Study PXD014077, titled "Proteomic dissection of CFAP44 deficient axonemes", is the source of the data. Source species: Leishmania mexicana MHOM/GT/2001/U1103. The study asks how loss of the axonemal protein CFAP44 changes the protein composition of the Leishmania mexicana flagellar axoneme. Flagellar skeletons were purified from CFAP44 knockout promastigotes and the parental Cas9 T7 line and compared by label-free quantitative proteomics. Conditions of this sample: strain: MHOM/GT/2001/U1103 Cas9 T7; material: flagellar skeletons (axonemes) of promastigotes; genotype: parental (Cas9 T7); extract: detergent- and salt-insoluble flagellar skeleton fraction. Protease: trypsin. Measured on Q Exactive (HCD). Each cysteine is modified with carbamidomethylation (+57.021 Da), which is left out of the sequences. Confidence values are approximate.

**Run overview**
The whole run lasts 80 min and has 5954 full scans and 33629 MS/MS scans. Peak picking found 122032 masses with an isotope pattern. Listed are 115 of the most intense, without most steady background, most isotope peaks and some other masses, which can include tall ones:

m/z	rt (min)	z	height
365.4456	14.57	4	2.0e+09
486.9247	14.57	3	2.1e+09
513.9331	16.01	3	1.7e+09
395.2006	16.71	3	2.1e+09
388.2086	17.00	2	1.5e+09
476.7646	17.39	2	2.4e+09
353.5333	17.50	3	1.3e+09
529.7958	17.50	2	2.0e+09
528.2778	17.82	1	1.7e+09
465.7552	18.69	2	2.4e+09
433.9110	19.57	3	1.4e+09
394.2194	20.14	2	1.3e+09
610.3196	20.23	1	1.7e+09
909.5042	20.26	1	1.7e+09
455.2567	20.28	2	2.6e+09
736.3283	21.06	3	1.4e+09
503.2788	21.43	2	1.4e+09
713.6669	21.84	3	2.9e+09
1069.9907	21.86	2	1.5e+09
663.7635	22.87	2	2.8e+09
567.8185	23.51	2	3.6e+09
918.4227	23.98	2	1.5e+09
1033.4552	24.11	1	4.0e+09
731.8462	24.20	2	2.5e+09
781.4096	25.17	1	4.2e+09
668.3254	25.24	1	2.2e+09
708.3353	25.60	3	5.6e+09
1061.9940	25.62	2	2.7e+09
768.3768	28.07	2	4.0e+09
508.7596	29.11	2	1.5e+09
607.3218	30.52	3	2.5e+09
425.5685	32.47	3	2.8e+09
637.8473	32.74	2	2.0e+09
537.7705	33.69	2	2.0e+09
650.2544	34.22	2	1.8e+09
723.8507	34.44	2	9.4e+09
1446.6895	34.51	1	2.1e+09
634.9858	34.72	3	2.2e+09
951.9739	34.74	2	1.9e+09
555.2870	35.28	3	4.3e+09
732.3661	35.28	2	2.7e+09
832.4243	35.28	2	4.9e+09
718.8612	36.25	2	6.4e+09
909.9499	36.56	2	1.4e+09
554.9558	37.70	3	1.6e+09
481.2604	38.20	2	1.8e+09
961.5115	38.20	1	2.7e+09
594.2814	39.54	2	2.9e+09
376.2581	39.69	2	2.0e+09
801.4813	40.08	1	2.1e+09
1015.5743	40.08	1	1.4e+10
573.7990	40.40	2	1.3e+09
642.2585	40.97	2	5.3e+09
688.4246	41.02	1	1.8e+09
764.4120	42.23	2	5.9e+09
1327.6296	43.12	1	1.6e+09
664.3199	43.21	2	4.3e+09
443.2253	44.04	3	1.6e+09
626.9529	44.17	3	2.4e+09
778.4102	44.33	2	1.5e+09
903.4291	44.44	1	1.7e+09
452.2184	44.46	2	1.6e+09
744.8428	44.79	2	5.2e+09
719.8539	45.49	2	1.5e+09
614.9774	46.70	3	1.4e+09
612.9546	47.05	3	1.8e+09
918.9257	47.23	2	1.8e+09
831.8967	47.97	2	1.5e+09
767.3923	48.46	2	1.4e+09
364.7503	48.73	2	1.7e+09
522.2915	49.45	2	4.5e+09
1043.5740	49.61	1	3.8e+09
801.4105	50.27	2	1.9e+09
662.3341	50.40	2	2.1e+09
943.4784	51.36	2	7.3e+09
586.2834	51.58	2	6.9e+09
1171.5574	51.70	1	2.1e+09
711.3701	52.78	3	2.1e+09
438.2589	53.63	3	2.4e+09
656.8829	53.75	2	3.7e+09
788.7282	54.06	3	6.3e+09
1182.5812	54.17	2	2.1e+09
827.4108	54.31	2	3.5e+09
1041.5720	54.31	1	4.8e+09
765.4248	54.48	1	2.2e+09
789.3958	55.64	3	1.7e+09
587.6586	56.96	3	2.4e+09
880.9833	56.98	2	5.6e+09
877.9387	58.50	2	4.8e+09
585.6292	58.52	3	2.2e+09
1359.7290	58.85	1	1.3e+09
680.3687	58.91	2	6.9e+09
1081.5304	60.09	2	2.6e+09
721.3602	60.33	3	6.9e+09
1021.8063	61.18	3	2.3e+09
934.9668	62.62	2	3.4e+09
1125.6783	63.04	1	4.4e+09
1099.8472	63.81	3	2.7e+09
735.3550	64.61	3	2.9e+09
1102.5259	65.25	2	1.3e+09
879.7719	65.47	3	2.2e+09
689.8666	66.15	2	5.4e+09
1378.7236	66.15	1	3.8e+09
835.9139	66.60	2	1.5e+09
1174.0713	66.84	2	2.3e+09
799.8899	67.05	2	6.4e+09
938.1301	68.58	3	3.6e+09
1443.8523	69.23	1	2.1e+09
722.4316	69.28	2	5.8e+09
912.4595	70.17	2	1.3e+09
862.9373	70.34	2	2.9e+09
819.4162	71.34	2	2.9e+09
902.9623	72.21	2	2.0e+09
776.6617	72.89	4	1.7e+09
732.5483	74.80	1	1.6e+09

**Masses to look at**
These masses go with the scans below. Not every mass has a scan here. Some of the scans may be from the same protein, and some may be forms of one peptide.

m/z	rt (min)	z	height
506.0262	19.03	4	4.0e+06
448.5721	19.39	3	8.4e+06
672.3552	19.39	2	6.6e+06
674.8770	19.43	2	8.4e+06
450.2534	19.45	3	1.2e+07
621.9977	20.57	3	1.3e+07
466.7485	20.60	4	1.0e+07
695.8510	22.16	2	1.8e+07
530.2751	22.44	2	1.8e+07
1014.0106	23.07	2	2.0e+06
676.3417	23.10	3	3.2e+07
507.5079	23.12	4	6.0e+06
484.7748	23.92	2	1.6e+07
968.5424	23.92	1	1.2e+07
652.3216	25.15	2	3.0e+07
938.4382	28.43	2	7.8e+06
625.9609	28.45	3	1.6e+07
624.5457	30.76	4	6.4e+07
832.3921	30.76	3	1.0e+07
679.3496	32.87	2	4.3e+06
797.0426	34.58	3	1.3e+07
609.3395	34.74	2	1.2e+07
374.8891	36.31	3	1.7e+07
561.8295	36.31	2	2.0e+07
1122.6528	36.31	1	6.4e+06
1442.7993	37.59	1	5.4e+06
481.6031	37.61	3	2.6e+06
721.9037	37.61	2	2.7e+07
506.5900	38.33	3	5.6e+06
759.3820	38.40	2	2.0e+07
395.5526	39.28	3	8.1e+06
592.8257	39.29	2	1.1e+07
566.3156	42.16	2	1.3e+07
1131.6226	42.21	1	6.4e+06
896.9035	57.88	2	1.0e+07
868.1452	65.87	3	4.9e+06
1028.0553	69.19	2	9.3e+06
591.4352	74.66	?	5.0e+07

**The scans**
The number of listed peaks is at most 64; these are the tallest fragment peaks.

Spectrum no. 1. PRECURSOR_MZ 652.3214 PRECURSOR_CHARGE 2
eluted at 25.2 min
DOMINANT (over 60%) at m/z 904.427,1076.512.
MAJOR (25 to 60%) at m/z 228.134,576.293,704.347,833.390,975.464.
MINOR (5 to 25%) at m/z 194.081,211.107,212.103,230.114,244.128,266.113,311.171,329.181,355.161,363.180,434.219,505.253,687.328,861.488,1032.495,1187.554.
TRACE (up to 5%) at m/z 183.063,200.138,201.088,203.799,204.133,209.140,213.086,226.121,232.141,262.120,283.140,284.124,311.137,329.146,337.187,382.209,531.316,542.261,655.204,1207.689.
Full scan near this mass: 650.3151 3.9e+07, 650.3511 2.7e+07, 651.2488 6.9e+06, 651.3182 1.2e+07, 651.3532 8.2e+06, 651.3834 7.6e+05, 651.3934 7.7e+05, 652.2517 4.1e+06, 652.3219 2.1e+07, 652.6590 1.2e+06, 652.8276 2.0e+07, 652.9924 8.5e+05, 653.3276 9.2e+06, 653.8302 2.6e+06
Ranking:
1. VQTAAEQAAAMGR | 90%
Ion assignments:
a2	200.138
AE internal	201.088
b2-NH3	211.107
QT-H2O internal	212.103
b2	228.134
QT internal	230.114
y2	232.141
TAA internal	244.128
b3-H2O	311.171
AEQ internal	329.146
b3	329.181
y3	363.180
b4-H2O	382.209
y4	434.219
y5	505.253
y6	576.293
y7-NH3	687.328
y7	704.347
y8	833.390
y9	904.427
y10	975.464
y11	1076.512
y12-NH3	1187.554

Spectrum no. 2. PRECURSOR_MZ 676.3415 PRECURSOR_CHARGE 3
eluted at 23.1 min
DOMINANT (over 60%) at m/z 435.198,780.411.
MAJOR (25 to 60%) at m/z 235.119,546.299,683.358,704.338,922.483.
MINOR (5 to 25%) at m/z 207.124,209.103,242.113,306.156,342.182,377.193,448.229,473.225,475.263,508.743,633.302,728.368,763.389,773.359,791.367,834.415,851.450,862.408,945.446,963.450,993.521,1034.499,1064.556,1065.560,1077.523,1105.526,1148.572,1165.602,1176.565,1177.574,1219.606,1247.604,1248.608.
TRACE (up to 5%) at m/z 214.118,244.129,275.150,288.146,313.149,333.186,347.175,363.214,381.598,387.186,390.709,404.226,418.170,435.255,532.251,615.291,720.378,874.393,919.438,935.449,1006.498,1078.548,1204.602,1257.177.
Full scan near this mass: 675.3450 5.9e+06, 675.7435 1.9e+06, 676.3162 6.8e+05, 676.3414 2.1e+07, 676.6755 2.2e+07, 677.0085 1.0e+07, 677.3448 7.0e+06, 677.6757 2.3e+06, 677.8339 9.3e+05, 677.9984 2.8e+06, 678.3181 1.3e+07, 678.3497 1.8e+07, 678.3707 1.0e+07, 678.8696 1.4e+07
Ranking:
1. RYDPTASATAAAAPHAAAGTR | 99%
Ion assignments:
PH-CO internal	207.124
HA internal	209.103
AAA internal	214.118
PH internal	235.119
ATA internal	244.129
APH internal	306.156
y3	333.186
y7^2+	342.182
AAPH internal	377.193
b7-H2O^2+	387.186
y8^2+	390.709
y4	404.226
b3-NH3	418.170
b3	435.198
PHAAA internal	448.229
b9-H2O^2+	473.225
y5	475.263
b10-H2O^2+	508.743
b4	532.251
y6	546.299
b5-H2O	615.291
b5	633.302
y7	683.358
b6	704.338
y8-NH3	763.389
b7-H2O	773.359
y8	780.411
b7	791.367
y9-NH3	834.415
y9	851.450
b8	862.408
y10	922.483
b9-H2O	945.446
b9	963.450
y11	993.521
a10	1006.498
b10	1034.499
y12	1064.556
y12 M+1	1065.560
b11	1105.526
y13-NH3	1148.572
y13	1165.602
b12	1176.565
b12 M+1	1177.574
y14-NH3	1219.606
b13	1247.604
b13 M+1	1248.608

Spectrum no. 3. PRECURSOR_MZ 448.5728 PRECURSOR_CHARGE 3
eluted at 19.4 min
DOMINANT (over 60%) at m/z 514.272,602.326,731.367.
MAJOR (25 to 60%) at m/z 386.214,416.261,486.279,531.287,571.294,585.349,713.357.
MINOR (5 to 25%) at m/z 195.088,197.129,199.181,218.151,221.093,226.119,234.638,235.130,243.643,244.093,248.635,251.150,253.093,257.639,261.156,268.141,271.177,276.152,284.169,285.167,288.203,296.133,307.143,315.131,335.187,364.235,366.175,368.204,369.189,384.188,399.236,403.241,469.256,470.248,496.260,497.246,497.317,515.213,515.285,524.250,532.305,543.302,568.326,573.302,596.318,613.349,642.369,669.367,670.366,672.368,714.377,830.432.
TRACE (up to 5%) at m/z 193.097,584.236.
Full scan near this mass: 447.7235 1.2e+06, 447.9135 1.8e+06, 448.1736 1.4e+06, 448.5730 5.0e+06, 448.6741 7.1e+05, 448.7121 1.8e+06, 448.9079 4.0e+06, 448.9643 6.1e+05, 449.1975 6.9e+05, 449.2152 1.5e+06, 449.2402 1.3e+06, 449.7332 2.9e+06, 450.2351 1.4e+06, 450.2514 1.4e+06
Ranking:
1. QRTQVEADQLR | 99%
Ion assignments:
DQ internal	244.093
b4-H2O^2+	248.635
b4^2+	257.639
b2-NH3	268.141
y2-NH3	271.177
b2	285.167
y2	288.203
ADQ internal	315.131
b3-H2O	368.204
b3-NH3	369.189
b3	386.214
y3-NH3	399.236
y3	416.261
a4	486.279
b4-H2O	496.260
b4-NH3	497.246
b4	514.272
y4	531.287
b5-NH3	596.318
y5	602.326
y6-H2O	713.357
y6	731.367
y7	830.432

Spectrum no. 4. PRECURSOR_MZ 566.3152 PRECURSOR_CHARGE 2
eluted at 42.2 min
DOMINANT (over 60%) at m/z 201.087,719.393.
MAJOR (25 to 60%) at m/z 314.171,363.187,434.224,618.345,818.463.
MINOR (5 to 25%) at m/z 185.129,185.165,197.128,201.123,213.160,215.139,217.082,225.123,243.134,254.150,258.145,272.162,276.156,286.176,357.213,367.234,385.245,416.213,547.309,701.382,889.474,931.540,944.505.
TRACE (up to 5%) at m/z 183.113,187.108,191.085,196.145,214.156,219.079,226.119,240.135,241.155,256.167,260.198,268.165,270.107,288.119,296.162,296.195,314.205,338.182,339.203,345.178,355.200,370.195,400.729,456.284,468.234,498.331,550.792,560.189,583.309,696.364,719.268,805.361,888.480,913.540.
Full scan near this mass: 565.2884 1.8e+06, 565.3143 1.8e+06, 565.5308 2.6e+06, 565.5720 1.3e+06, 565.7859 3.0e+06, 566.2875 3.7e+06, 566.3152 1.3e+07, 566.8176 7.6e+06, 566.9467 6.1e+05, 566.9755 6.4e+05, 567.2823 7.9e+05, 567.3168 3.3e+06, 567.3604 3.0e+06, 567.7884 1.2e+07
Ranking:
1. AELVTALASEK | 99%
Ion assignments:
VT-H2O internal	183.113
AL internal	185.129
LV-CO internal	185.165
b2	201.087
VT internal	201.123
LV internal	213.160
EL-CO internal	215.139
SE internal	217.082
EL-H2O internal	225.123
EL internal	243.134
VTA-H2O internal	254.150
ALA internal	256.167
y2-H2O	258.145
ASE-H2O internal	270.107
VTA internal	272.162
y2	276.156
a3	286.176
ASE internal	288.119
b3-H2O	296.162
LVT-H2O internal	296.195
b3	314.171
LVT internal	314.205
y3-H2O	345.178
TALA internal	357.213
y3	363.187
LVTA internal	385.245
y8-H2O^2+	400.729
y4-H2O	416.213
y4	434.224
y5	547.309
y6	618.345
y7-H2O	701.382
y7	719.393
y8	818.463
y9-H2O	913.540
y9	931.540

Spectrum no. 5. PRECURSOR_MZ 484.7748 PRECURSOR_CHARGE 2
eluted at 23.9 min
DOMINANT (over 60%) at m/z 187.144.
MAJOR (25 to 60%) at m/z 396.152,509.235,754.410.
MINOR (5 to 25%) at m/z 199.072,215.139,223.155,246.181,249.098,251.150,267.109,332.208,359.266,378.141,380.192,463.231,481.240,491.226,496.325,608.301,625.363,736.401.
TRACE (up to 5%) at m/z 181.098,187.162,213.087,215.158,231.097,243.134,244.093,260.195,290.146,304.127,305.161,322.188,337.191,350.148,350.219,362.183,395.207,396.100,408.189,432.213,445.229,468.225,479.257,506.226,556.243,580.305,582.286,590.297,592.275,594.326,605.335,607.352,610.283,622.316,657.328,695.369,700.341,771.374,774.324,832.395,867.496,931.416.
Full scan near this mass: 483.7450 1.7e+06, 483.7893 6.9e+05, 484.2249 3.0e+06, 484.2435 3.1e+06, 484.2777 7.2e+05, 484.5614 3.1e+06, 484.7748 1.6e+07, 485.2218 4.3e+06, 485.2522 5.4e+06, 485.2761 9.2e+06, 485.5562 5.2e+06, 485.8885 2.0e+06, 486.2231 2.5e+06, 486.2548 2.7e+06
Ranking:
1. TLEEHLVK | 99%
Ion assignments:
a2	187.144
b2	215.139
HL-CO internal	223.155
LE internal	243.134
y2	246.181
EH-H2O internal	249.098
HL internal	251.150
EH internal	267.109
HLV internal	350.219
y3	359.266
EHL-H2O internal	362.183
EEH-H2O internal	378.141
EHL internal	380.192
EEH internal	396.152
y4	496.325
LEEH internal	509.235
a5	582.286
b5-H2O	592.275
y5-H2O	607.352
b5	610.283
y5	625.363
y6-H2O	736.401
y6	754.410
y7	867.496

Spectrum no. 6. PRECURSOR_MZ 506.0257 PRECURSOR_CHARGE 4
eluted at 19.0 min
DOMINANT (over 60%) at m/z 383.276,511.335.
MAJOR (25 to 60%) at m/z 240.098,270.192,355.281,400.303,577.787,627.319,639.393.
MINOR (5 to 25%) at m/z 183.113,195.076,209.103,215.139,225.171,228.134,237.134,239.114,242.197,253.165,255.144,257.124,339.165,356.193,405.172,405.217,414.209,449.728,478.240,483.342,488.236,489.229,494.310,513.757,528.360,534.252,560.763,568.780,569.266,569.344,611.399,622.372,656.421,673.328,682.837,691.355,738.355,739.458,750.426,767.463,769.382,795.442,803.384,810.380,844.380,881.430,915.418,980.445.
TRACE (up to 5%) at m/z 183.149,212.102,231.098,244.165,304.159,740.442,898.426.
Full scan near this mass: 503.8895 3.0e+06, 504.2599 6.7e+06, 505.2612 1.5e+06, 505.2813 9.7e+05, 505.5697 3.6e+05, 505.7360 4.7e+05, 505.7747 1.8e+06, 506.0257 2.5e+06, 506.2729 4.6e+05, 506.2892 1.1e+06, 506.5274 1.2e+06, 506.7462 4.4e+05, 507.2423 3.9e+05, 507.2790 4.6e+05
Ranking:
1. RLLQQQVQQAHRETER isolated at M+1 | 99%
Ion assignments:
AH internal	209.103
QV internal	228.134
ET internal	231.098
a2	242.197
b2-NH3	253.165
QQ internal	257.124
b2	270.192
y2	304.159
a3	355.281
QQV internal	356.193
b3	383.276
y6^2+	414.209
y7^2+	449.728
a4	483.342
b4-NH3	494.310
b4	511.335
y8^2+	513.757
y4	534.252
y9-H2O^2+	568.780
y9^2+	577.787
a5	611.399
b5-NH3	622.372
y10^2+	627.319
b5	639.393
y5-NH3	673.328
y11-NH3^2+	682.837
y11^2+	691.355
b6-NH3	750.426
y6-NH3	810.380
y7-NH3	881.430

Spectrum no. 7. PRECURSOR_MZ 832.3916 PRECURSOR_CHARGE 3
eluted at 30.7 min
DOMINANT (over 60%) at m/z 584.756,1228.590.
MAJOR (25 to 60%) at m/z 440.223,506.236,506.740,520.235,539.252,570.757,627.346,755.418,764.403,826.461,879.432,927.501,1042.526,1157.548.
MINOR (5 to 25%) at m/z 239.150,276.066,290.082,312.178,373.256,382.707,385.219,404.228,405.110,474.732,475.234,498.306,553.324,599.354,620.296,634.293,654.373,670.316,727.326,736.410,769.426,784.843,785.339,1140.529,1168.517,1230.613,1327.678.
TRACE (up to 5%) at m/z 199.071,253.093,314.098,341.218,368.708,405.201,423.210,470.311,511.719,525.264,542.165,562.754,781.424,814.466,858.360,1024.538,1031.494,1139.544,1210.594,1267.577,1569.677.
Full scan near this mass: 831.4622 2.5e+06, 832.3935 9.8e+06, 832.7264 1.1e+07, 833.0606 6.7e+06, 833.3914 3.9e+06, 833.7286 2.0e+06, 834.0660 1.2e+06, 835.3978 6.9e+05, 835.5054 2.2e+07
Ranking:
1. VRELEHDCEVADDTATTLQHR | 99%
Ion assignments:
b2-NH3	239.150
HD internal	253.093
DC internal	276.066
CE internal	290.082
y2	312.178
b6^2+	382.707
b3	385.219
DCE internal	405.110
y3-NH3	423.210
b7^2+	440.223
a4	470.311
b4	498.306
b8-NH3^2+	511.719
b8^2+	520.235
EHDC internal	542.165
y4	553.324
y10-NH3^2+	570.757
b9^2+	584.756
a5	599.354
b5	627.346
b10^2+	634.293
y5	654.373
b12^2+	727.326
a6	736.410
y6	755.418
b6	764.403
b13^2+	784.843
y7	826.461
b7	879.432
y8	927.501
y9	1042.526
y10-H2O	1139.544
y10-NH3	1140.529
y10	1157.548
b9	1168.517
y11-H2O	1210.594
y11	1228.590
b10	1267.577
y12	1327.678

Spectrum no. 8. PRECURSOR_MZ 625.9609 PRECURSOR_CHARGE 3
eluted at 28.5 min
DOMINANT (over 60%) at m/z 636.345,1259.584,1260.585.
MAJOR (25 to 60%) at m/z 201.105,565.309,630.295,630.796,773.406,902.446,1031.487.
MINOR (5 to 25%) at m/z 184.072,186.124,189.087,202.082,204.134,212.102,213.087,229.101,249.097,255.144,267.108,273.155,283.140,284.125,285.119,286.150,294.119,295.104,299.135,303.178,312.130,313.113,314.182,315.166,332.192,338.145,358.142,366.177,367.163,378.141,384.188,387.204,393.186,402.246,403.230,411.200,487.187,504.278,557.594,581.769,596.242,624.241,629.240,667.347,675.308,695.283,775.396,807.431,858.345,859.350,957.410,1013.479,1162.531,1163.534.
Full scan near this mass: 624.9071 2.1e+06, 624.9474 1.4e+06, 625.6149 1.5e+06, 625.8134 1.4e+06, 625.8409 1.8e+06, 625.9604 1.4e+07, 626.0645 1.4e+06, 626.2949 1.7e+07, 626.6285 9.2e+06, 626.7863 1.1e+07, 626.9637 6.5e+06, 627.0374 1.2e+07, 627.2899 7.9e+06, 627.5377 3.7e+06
Ranking:
1. STQGGSVPMEEHAYVQR | 99%
Ion assignments:
GGS-H2O internal	184.072
b2	189.087
PM-CO internal	201.105
GGS internal	202.082
PM internal	229.101
EH-H2O internal	249.097
EH internal	267.108
y2-NH3	286.150
b3-H2O	299.135
y2	303.178
EHA internal	338.145
PME internal	358.142
y6^2+	387.204
y3	402.246
PMEE internal	487.187
y4	565.309
y9^2+	581.769
PMEEH internal	624.241
y10^2+	630.295
y10^2+ M+1	630.796
y5	636.345
PMEEHA internal	695.283
y6	773.406
y7	902.446
y8-H2O	1013.479
y8	1031.487
y9	1162.531
y9 M+1	1163.534
y10	1259.584
y10 M+1	1260.585

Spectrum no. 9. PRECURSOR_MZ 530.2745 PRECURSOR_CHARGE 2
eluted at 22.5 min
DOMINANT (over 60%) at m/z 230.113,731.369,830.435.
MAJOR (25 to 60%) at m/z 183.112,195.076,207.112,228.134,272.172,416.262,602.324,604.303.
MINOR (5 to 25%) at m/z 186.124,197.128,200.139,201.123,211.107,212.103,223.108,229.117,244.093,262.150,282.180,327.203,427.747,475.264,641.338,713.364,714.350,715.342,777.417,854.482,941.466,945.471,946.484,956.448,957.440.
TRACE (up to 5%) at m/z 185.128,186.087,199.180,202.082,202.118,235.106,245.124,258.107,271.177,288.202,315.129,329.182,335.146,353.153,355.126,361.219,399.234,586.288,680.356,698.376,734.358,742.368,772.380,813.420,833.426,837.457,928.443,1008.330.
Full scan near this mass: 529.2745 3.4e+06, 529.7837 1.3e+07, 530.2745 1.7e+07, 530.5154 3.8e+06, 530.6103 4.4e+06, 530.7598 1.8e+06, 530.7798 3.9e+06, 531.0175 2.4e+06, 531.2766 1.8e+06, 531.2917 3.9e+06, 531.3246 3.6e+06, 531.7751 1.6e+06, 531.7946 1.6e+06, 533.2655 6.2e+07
Against scan 3, this peptide measures about 284.16 Da lighter. Shared peaks include that scan's y2, y3, y5, y6 and y7. Moved by the same mass: scan 3's b4 to 230.113 (b2 here).
Ranking:
1. TQVEADQLR | 99%
Ion assignments:
QV-CO internal	200.139
VE-CO internal	201.123
a2	202.118
VE-H2O internal	211.107
b2-H2O	212.103
QV internal	228.134
VE internal	229.117
b2	230.113
DQ internal	244.093
y2-NH3	271.177
y2	288.202
ADQ internal	315.129
b3	329.182
y3-NH3	399.234
y3	416.262
y5	602.324
y6-H2O	713.364
y6	731.369
y7	830.435
y8-NH3	941.466

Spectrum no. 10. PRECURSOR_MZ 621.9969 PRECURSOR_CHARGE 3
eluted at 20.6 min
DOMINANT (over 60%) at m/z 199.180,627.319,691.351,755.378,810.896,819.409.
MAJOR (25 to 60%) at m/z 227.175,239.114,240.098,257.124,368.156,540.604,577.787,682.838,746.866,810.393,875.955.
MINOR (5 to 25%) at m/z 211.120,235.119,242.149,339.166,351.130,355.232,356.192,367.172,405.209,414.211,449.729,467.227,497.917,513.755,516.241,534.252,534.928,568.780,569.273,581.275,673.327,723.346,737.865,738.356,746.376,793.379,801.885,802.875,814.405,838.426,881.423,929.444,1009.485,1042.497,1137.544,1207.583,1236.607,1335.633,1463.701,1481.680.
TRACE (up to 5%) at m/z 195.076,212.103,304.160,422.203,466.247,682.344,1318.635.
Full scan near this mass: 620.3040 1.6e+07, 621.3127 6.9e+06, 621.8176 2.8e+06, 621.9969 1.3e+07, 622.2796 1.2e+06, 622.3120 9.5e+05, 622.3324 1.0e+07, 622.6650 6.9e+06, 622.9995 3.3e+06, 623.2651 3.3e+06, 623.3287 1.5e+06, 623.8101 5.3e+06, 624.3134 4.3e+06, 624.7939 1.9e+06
Ranking:
1. LLQQQVQQAHRETER | 99%
Ion assignments:
a2	199.180
b2	227.175
LQ internal	242.149
QQ internal	257.124
y2	304.160
b3	355.232
QQV internal	356.192
y3	405.209
y6^2+	414.211
y7^2+	449.729
y8^2+	513.755
y4-H2O	516.241
y4	534.252
y9-H2O^2+	568.780
y9-NH3^2+	569.273
y9^2+	577.787
y10^2+	627.319
y5-NH3	673.327
y11-H2O^2+	682.344
y11-NH3^2+	682.838
y11^2+	691.351
y12-H2O^2+	746.376
y12-NH3^2+	746.866
y12^2+	755.378
y6-NH3	810.393
y13-NH3^2+	810.896
y13^2+	819.409
y14^2+	875.955
y7-NH3	881.423
y8-NH3	1009.485
y9-NH3	1137.544
y10-NH3	1236.607

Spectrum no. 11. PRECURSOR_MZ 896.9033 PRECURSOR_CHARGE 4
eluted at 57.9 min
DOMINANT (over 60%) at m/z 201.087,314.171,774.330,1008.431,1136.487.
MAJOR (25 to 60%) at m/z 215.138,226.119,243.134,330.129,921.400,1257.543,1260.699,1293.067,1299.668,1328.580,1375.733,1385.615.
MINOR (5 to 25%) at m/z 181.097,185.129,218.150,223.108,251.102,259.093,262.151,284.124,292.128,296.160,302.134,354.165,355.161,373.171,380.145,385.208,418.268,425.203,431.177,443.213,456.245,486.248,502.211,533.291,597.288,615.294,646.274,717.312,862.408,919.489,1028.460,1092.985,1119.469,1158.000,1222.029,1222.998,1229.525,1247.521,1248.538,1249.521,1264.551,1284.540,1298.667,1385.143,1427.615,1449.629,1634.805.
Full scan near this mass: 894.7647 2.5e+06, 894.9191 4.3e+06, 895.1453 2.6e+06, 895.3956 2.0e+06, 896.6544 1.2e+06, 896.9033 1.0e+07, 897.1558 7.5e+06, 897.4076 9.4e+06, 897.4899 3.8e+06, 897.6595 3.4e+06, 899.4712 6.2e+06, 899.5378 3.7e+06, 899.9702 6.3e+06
Ranking: unidentified

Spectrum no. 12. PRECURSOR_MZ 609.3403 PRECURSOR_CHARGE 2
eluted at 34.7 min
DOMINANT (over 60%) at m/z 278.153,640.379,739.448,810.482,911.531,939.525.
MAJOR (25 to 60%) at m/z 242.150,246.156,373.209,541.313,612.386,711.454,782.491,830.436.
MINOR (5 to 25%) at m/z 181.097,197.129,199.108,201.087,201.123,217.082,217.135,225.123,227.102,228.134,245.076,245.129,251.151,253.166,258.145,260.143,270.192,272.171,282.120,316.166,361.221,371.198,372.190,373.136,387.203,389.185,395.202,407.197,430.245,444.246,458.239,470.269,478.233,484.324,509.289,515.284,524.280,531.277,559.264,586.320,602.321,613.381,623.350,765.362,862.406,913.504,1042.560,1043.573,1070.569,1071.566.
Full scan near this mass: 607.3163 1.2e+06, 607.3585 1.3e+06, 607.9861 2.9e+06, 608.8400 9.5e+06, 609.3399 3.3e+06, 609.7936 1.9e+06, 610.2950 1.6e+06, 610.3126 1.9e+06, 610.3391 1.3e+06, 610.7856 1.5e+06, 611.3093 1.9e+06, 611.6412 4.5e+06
Ranking:
1. LRAEAVVAEMK isolated at M+1 | 99%
Ion assignments:
AE internal	201.087
b2-NH3	253.166
y2-H2O	260.143
b2	270.192
y2	278.153
b7-H2O^2+	361.221
y3-H2O	389.185
y3	407.197
b4	470.269
y4	478.233
b5-NH3	524.280
b5	541.313
a6	612.386
b6-NH3	623.350
b6	640.379
a7	711.454
b7	739.448
a8	782.491
b8	810.482
a9	911.531
b9	939.525
b10	1070.569
b10 M+1	1071.566

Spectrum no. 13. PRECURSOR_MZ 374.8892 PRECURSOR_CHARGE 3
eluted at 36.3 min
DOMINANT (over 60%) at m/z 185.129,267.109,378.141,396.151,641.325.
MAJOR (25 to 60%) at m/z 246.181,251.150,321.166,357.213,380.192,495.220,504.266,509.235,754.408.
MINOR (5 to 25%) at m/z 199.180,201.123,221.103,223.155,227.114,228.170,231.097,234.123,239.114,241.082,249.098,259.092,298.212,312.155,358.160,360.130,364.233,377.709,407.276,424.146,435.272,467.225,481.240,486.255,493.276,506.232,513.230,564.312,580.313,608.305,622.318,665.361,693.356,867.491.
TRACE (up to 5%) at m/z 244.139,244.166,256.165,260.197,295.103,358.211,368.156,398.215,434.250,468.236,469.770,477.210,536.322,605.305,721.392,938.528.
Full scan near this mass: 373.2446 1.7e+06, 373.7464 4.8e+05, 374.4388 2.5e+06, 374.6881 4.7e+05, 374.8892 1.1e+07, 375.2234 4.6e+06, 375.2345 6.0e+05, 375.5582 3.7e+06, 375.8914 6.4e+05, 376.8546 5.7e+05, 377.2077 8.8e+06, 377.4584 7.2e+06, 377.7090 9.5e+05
Ranking:
1. ALALIHEEVK | 99%
Ion assignments:
b2	185.129
a3	228.170
y2	246.181
b3	256.165
LAL internal	298.212
y5^2+	321.166
y3-H2O	357.213
EEV internal	358.160
LIH internal	364.233
y6^2+	377.709
HEE-H2O internal	378.141
IHE internal	380.192
HEE internal	396.151
y7^2+	434.250
ALIH internal	435.272
y8^2+	469.770
y4-H2O	486.255
LIHE internal	493.276
HEEV internal	495.220
y4	504.266
IHEE internal	509.235
y5	641.325
y6	754.408
y7	867.491
y8	938.528

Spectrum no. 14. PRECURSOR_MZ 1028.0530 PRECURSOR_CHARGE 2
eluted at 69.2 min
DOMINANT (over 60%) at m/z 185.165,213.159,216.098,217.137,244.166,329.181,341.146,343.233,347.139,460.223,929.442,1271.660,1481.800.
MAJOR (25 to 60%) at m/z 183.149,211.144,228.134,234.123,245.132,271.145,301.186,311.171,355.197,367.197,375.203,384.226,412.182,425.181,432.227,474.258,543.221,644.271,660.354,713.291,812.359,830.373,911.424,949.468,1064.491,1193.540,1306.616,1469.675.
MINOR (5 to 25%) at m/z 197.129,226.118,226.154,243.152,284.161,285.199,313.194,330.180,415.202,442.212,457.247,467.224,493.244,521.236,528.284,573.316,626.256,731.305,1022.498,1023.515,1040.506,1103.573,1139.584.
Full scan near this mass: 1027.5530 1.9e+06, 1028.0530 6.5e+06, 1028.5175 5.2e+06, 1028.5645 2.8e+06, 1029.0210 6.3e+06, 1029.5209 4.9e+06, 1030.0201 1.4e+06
Ranking:
1. MISGALPIPAGDAMTSVVPVK isolated at M+1 | 85%
2. MISGALPIPAGDAMTSVVVPK isolated at M+1 | 5%
Ion assignments (best match):
a2	217.137
b2	245.132
y3	343.233
a5	432.227
b5-H2O	442.212
b5	460.223
y11	1103.573
y13	1271.660
y15	1481.800

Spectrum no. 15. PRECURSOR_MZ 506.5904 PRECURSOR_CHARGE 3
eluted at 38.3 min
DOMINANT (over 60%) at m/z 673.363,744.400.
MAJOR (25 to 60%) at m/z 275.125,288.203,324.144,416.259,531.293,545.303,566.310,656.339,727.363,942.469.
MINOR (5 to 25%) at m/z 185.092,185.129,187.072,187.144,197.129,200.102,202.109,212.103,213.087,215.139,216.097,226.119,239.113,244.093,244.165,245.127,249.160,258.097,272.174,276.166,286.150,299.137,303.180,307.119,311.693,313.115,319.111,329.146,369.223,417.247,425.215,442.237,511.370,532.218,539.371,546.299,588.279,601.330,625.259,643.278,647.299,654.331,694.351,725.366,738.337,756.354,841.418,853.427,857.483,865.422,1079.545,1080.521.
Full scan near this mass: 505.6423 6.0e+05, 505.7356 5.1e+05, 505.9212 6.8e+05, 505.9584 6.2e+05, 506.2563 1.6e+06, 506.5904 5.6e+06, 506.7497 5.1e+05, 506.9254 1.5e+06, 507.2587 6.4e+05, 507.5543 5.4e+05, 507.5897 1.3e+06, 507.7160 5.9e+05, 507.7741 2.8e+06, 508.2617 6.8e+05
Ranking:
1. AASGEGSTLAQELQR | 90%
Ion assignments:
b3-H2O	212.103
ASG internal	216.097
GEG internal	244.093
y2-NH3	286.150
y2	303.180
AQE internal	329.146
y3	416.259
y4	545.303
y5-NH3	656.339
y5	673.363
y6	744.400
b9-H2O	756.354
y7	857.483

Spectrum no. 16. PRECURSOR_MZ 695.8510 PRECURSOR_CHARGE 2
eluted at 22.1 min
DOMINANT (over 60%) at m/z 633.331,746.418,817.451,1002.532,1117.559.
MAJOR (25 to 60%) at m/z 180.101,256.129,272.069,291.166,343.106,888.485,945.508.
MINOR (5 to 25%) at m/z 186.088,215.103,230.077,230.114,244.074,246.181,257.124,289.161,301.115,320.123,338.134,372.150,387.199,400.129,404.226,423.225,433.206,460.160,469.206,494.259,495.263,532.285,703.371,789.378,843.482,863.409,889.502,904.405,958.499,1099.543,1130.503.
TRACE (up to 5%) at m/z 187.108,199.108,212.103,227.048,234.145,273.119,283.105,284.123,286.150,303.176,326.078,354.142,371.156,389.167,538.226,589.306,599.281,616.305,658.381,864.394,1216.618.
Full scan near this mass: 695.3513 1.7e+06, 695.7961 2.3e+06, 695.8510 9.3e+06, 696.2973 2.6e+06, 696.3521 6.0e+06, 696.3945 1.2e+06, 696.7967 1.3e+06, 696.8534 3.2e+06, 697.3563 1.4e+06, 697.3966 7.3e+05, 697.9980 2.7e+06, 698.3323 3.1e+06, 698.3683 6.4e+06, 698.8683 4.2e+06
Ranking:
1. SSVDGGAAITQTQR | 99%
Ion assignments:
GGA internal	186.088
SV internal	187.108
TQ-H2O internal	212.103
VD internal	215.103
DGG internal	230.077
TQ internal	230.114
b3-H2O	256.129
GGAA internal	257.124
y2-NH3	286.150
DGGA internal	301.115
y2	303.176
b4-H2O	371.156
y3-NH3	387.199
b4	389.167
y3	404.226
y4	532.285
y5-NH3	616.305
y5	633.331
y6	746.418
y7	817.451
y8	888.485
y9	945.508
y10	1002.532
y11-H2O	1099.543
y11	1117.559
y12	1216.618

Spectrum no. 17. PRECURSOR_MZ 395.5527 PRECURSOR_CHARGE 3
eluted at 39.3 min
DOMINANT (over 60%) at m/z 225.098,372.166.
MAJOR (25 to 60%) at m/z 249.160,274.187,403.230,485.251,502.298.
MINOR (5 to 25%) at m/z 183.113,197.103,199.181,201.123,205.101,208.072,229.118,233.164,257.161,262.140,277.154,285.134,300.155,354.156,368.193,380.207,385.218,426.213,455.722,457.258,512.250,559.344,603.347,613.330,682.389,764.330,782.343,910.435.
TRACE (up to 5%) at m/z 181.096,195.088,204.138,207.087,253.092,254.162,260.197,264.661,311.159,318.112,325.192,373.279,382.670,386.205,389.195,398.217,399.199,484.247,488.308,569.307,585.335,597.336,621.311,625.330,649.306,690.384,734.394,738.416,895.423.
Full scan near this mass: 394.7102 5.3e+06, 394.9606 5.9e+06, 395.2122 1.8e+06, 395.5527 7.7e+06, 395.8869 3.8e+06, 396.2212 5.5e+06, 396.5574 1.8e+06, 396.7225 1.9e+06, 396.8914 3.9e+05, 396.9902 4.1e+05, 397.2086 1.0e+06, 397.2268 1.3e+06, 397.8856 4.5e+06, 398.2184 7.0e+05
Ranking:
1. SHFIPTVEVR | 99%
Ion assignments:
TV-H2O internal	183.113
a2	197.103
TV internal	201.123
b2-H2O	207.087
b2	225.098
VE internal	229.118
y2-NH3	257.161
y2	274.187
HF internal	285.134
b3-H2O	354.156
b3	372.166
y3-H2O	385.218
y3-NH3	386.205
HFI internal	398.217
y3	403.230
a4	457.258
b4	485.251
y4	502.298
y5-H2O	585.335
y5	603.347
y6-H2O	682.389
Likely also present: TMADLIK (2+, m/z 396.22): y2 260.197, y3 373.279, y4 488.308, y5 559.344, y6 690.384

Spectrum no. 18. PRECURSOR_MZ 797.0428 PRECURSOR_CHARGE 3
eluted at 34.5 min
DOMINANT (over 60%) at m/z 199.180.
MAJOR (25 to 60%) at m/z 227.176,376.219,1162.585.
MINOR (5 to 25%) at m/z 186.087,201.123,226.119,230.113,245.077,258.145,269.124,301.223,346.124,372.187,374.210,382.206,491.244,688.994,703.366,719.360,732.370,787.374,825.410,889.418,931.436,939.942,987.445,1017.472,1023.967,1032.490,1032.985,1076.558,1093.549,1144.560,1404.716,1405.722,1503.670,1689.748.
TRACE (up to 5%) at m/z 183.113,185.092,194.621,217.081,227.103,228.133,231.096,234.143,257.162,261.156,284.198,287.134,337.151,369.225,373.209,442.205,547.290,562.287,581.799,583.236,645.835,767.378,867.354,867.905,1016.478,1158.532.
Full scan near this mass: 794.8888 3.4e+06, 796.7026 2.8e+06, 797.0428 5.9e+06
Ranking: unknown

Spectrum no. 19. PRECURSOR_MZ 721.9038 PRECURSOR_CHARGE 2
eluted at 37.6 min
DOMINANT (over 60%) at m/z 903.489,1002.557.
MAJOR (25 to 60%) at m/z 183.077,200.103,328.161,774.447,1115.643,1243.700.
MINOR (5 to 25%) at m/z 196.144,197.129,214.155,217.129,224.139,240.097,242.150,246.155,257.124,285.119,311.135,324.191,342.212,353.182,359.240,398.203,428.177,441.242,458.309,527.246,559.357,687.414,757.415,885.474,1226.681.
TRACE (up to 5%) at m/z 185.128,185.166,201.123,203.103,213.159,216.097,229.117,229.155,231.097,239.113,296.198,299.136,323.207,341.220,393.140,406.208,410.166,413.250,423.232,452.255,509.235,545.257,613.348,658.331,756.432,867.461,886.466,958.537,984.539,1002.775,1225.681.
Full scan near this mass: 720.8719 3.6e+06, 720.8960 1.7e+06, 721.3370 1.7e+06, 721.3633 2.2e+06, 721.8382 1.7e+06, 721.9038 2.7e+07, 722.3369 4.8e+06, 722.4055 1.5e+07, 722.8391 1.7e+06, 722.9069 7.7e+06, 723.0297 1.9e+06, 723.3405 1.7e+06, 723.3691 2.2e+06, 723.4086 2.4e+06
Ranking:
1. AQQLVESQTVLAR | 99%
Ion assignments:
b2-NH3	183.077
LA internal	185.128
LV-CO internal	185.166
b2	200.103
TV internal	201.123
LV internal	213.159
QL-CO internal	214.155
SQ internal	216.097
VE internal	229.117
QL internal	242.150
y2	246.155
QQ internal	257.124
b3-NH3	311.135
b3	328.161
QLV internal	341.220
y3-NH3	342.212
y3	359.240
a4	413.250
b4-H2O	423.232
b4	441.242
y4	458.309
y5	559.357
y11-H2O^2+	613.348
y6	687.414
y7-H2O	756.432
y7-NH3	757.415
y7	774.447
y8-H2O	885.474
y8-NH3	886.466
y8	903.489
y9-H2O	984.539
y9	1002.557
y10	1115.643
y11-H2O	1225.681
y11-NH3	1226.681
y11	1243.700

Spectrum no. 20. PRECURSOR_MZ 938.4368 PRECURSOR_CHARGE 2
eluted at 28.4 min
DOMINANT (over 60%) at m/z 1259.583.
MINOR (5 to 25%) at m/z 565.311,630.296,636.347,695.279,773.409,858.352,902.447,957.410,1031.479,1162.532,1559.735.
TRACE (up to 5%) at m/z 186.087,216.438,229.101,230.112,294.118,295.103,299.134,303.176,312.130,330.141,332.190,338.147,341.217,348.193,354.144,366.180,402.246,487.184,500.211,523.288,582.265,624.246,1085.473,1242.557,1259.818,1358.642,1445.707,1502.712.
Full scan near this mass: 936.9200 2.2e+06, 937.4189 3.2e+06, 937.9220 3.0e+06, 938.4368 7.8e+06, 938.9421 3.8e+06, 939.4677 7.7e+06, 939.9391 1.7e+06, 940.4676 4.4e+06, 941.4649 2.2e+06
Same neutral mass as scan 8, at another charge and at about the same time. Shared peaks include scan 8's y4, y5, y6, y7, y8, y9, y10 and y10^2+.
Ranking:
1. STQGGSVPMEEHAYVQR | 99%
Ion assignments:
QG internal	186.087
PM internal	229.101
TQ internal	230.112
b3-H2O	299.134
y2	303.176
QGGS internal	330.141
EHA internal	338.147
y3	402.246
PMEE internal	487.184
b6-H2O	500.211
y4	565.311
PMEEH internal	624.246
y10^2+	630.296
y5	636.347
PMEEHA internal	695.279
y6	773.409
y7	902.447
b10-NH3	957.410
y8	1031.479
b11-H2O	1085.473
y9	1162.532
y10-NH3	1242.557
y10	1259.583
y11	1358.642
y12	1445.707
y13	1502.712
y14	1559.735

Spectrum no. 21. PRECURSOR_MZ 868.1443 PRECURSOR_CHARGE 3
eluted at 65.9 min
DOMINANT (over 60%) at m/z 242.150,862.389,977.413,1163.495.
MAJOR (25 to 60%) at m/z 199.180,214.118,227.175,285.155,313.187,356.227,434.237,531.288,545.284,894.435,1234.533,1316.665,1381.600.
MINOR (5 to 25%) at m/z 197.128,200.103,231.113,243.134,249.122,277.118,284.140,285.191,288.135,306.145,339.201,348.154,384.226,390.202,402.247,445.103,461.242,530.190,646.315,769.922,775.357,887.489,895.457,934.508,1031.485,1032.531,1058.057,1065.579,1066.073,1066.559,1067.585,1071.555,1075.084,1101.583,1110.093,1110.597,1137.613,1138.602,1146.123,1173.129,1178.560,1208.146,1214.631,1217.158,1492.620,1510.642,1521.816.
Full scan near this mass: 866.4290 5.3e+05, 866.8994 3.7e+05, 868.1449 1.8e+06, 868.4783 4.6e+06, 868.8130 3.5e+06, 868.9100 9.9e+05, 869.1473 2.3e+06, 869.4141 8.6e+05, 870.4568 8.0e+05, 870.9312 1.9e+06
Ranking:
1. AVAAAAQQTPRPPLPWFVRPWSR | 60%
Ion assignments:
b3	242.150
a4	285.191
b4	313.187
a5	356.227
b5	384.226
y4	545.284
y14-NH3^2+	887.489
b11	1065.579
y17-NH3^2+	1066.073
y18-NH3^2+	1101.583
y18^2+	1110.093
y18^2+ M+1	1110.597
y21-NH3^2+	1208.146
Likely also present: LLEFAWDSEDELNR (2+, m/z 868.91): b2 227.175, y3 402.247, y4 531.288, y5 646.315, y6 775.357, y7 862.389, y8 977.413, y9 1163.495, y10 1234.533, y11 1381.600, y12 1510.642

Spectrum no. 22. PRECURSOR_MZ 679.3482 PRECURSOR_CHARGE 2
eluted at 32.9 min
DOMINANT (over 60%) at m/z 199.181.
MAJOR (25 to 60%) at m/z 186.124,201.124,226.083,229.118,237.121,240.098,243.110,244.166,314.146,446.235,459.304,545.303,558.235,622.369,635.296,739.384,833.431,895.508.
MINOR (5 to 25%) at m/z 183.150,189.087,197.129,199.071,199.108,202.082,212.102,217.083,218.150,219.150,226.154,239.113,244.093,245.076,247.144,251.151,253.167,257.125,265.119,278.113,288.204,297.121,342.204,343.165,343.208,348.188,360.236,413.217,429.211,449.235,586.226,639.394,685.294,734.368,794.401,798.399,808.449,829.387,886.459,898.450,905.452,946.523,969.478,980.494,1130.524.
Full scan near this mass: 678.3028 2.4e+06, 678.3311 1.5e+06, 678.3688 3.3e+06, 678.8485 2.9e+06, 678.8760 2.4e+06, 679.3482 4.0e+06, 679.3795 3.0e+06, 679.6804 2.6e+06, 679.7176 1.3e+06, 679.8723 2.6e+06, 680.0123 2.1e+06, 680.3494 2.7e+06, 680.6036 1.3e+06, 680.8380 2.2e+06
Ranking:
1. LIDEFGHVNNAK isolated at M+1 | 99%
Ion assignments:
a2	199.181
y2-NH3	201.124
y2	218.150
b3	342.204
y4-NH3	429.211
y4	446.235
y5	545.303
y7	739.384
y8	886.459
y10	1130.524

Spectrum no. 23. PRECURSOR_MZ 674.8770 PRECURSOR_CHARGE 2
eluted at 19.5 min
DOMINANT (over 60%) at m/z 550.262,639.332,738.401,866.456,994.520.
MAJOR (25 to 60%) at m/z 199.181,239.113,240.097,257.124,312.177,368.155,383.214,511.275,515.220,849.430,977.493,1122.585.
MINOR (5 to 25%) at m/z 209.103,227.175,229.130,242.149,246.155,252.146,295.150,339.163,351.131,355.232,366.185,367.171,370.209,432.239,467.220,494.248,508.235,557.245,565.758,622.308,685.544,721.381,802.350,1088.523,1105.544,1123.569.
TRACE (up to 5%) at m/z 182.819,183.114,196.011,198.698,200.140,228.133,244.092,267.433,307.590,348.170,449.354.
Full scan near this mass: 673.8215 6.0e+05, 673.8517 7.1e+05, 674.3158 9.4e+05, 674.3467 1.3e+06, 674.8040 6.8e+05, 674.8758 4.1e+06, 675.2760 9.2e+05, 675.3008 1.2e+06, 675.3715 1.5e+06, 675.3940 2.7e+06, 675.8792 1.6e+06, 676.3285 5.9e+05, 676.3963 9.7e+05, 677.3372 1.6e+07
Ranking:
1. LLQQQVQQAHR | 99%
Ion assignments:
a2	199.181
QV-CO internal	200.140
AH internal	209.103
b2	227.175
QV internal	228.133
QQ-CO internal	229.130
LQ internal	242.149
QQ internal	257.124
y2-NH3	295.150
y2	312.177
b3	355.232
y3-NH3	366.185
LQQ internal	370.209
y3	383.214
y4-NH3	494.248
y4	511.275
y5-NH3	622.308
y5	639.332
y6-NH3	721.381
y6	738.401
y7-NH3	849.430
y7	866.456
y8-NH3	977.493
y8	994.520
y9-NH3	1105.544
y9	1122.585

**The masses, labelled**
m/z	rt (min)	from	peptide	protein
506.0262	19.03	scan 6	RLLQQQVQQAHRETER isolated at M+1	Uncharacterized protein (E9ARS0)
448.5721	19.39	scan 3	QRTQVEADQLR	Uncharacterized protein (E9ARS0)
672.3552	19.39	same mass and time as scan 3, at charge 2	QRTQVEADQLR	Uncharacterized protein (E9ARS0)
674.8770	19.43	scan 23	LLQQQVQQAHR	Uncharacterized protein (E9ARS0)
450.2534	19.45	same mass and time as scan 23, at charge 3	LLQQQVQQAHR	Uncharacterized protein (E9ARS0)
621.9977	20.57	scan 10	LLQQQVQQAHRETER	Uncharacterized protein (E9ARS0)
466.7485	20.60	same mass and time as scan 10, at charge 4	LLQQQVQQAHRETER	Uncharacterized protein (E9ARS0)
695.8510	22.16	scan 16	SSVDGGAAITQTQR	Uncharacterized protein (E9ARS0)
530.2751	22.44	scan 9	TQVEADQLR	Uncharacterized protein (E9ARS0)
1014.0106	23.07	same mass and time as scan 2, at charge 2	RYDPTASATAAAAPHAAAGTR	Thioesterase-like protein (E9AYH4)
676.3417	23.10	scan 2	RYDPTASATAAAAPHAAAGTR	Thioesterase-like protein (E9AYH4)
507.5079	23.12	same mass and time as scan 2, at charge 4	RYDPTASATAAAAPHAAAGTR	Thioesterase-like protein (E9AYH4)
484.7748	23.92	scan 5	TLEEHLVK	Uncharacterized protein (E9ARS0)
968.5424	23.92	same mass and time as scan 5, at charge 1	TLEEHLVK	Uncharacterized protein (E9ARS0)
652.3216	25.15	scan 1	VQTAAEQAAAMGR	Uncharacterized protein (E9ARS0)
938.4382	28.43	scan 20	STQGGSVPMEEHAYVQR	Uncharacterized protein (E9ARS0)
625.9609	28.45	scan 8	STQGGSVPMEEHAYVQR	Uncharacterized protein (E9ARS0)
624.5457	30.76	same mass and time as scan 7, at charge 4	VRELEHDCEVADDTATTLQHR	Uncharacterized protein (E9ARS0)
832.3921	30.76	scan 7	VRELEHDCEVADDTATTLQHR	Uncharacterized protein (E9ARS0)
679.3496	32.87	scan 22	LIDEFGHVNNAK isolated at M+1	Thioesterase-like protein (E9AYH4)
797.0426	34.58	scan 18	no label	-
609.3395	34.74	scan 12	LRAEAVVAEMK isolated at M+1	Uncharacterized protein (E9ARS0)
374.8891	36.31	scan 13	ALALIHEEVK	Uncharacterized protein (E9ARS0)
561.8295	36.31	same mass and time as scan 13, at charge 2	ALALIHEEVK	Uncharacterized protein (E9ARS0)
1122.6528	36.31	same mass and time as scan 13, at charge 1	ALALIHEEVK	Uncharacterized protein (E9ARS0)
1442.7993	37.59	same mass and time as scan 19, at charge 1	AQQLVESQTVLAR	Uncharacterized protein (E9ARS0)
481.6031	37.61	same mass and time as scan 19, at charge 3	AQQLVESQTVLAR	Uncharacterized protein (E9ARS0)
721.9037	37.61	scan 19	AQQLVESQTVLAR	Uncharacterized protein (E9ARS0)
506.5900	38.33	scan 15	AASGEGSTLAQELQR	Uncharacterized protein (E9ARS0)
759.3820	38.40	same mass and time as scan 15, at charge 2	AASGEGSTLAQELQR	Uncharacterized protein (E9ARS0)
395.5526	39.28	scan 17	SHFIPTVEVR	Uncharacterized protein (E9ARS0)
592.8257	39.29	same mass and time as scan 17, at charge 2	SHFIPTVEVR	Uncharacterized protein (E9ARS0)
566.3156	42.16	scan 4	AELVTALASEK	Uncharacterized protein (E9ARS0)
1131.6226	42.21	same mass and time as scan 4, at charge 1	AELVTALASEK	Uncharacterized protein (E9ARS0)
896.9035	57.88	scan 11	no label	-
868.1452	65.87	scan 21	AVAAAAQQTPRPPLPWFVRPWSR (uncertain)	Thioesterase-like protein (E9AYH4), if the peptide is right
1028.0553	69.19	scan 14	MISGALPIPAGDAMTSVVPVK isolated at M+1	Thioesterase-like protein (E9AYH4)
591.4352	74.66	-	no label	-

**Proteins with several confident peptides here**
- Scans 1, 3, 4, 5, 6, 7, 8, 9, 10, 12, 13, 15, 16, 17, 19, 20 and 23: 16 peptides of Uncharacterized protein (LMXM_18_1360, E9ARS0). These scans cover residues 27-40, 106-121, 170-177, 232-241, 355-371, 383-395, 462-472, 486-506, 533-545, 625-650, 660-670 and 690-699 of its 961 residues.
- Scans 2, 14 and 22: 3 peptides of Thioesterase-like protein (LMXM_26_1940, E9AYH4). These scans cover residues 26-46, 98-109 and 229-249 of its 356 residues. Scan 21 may belong here too.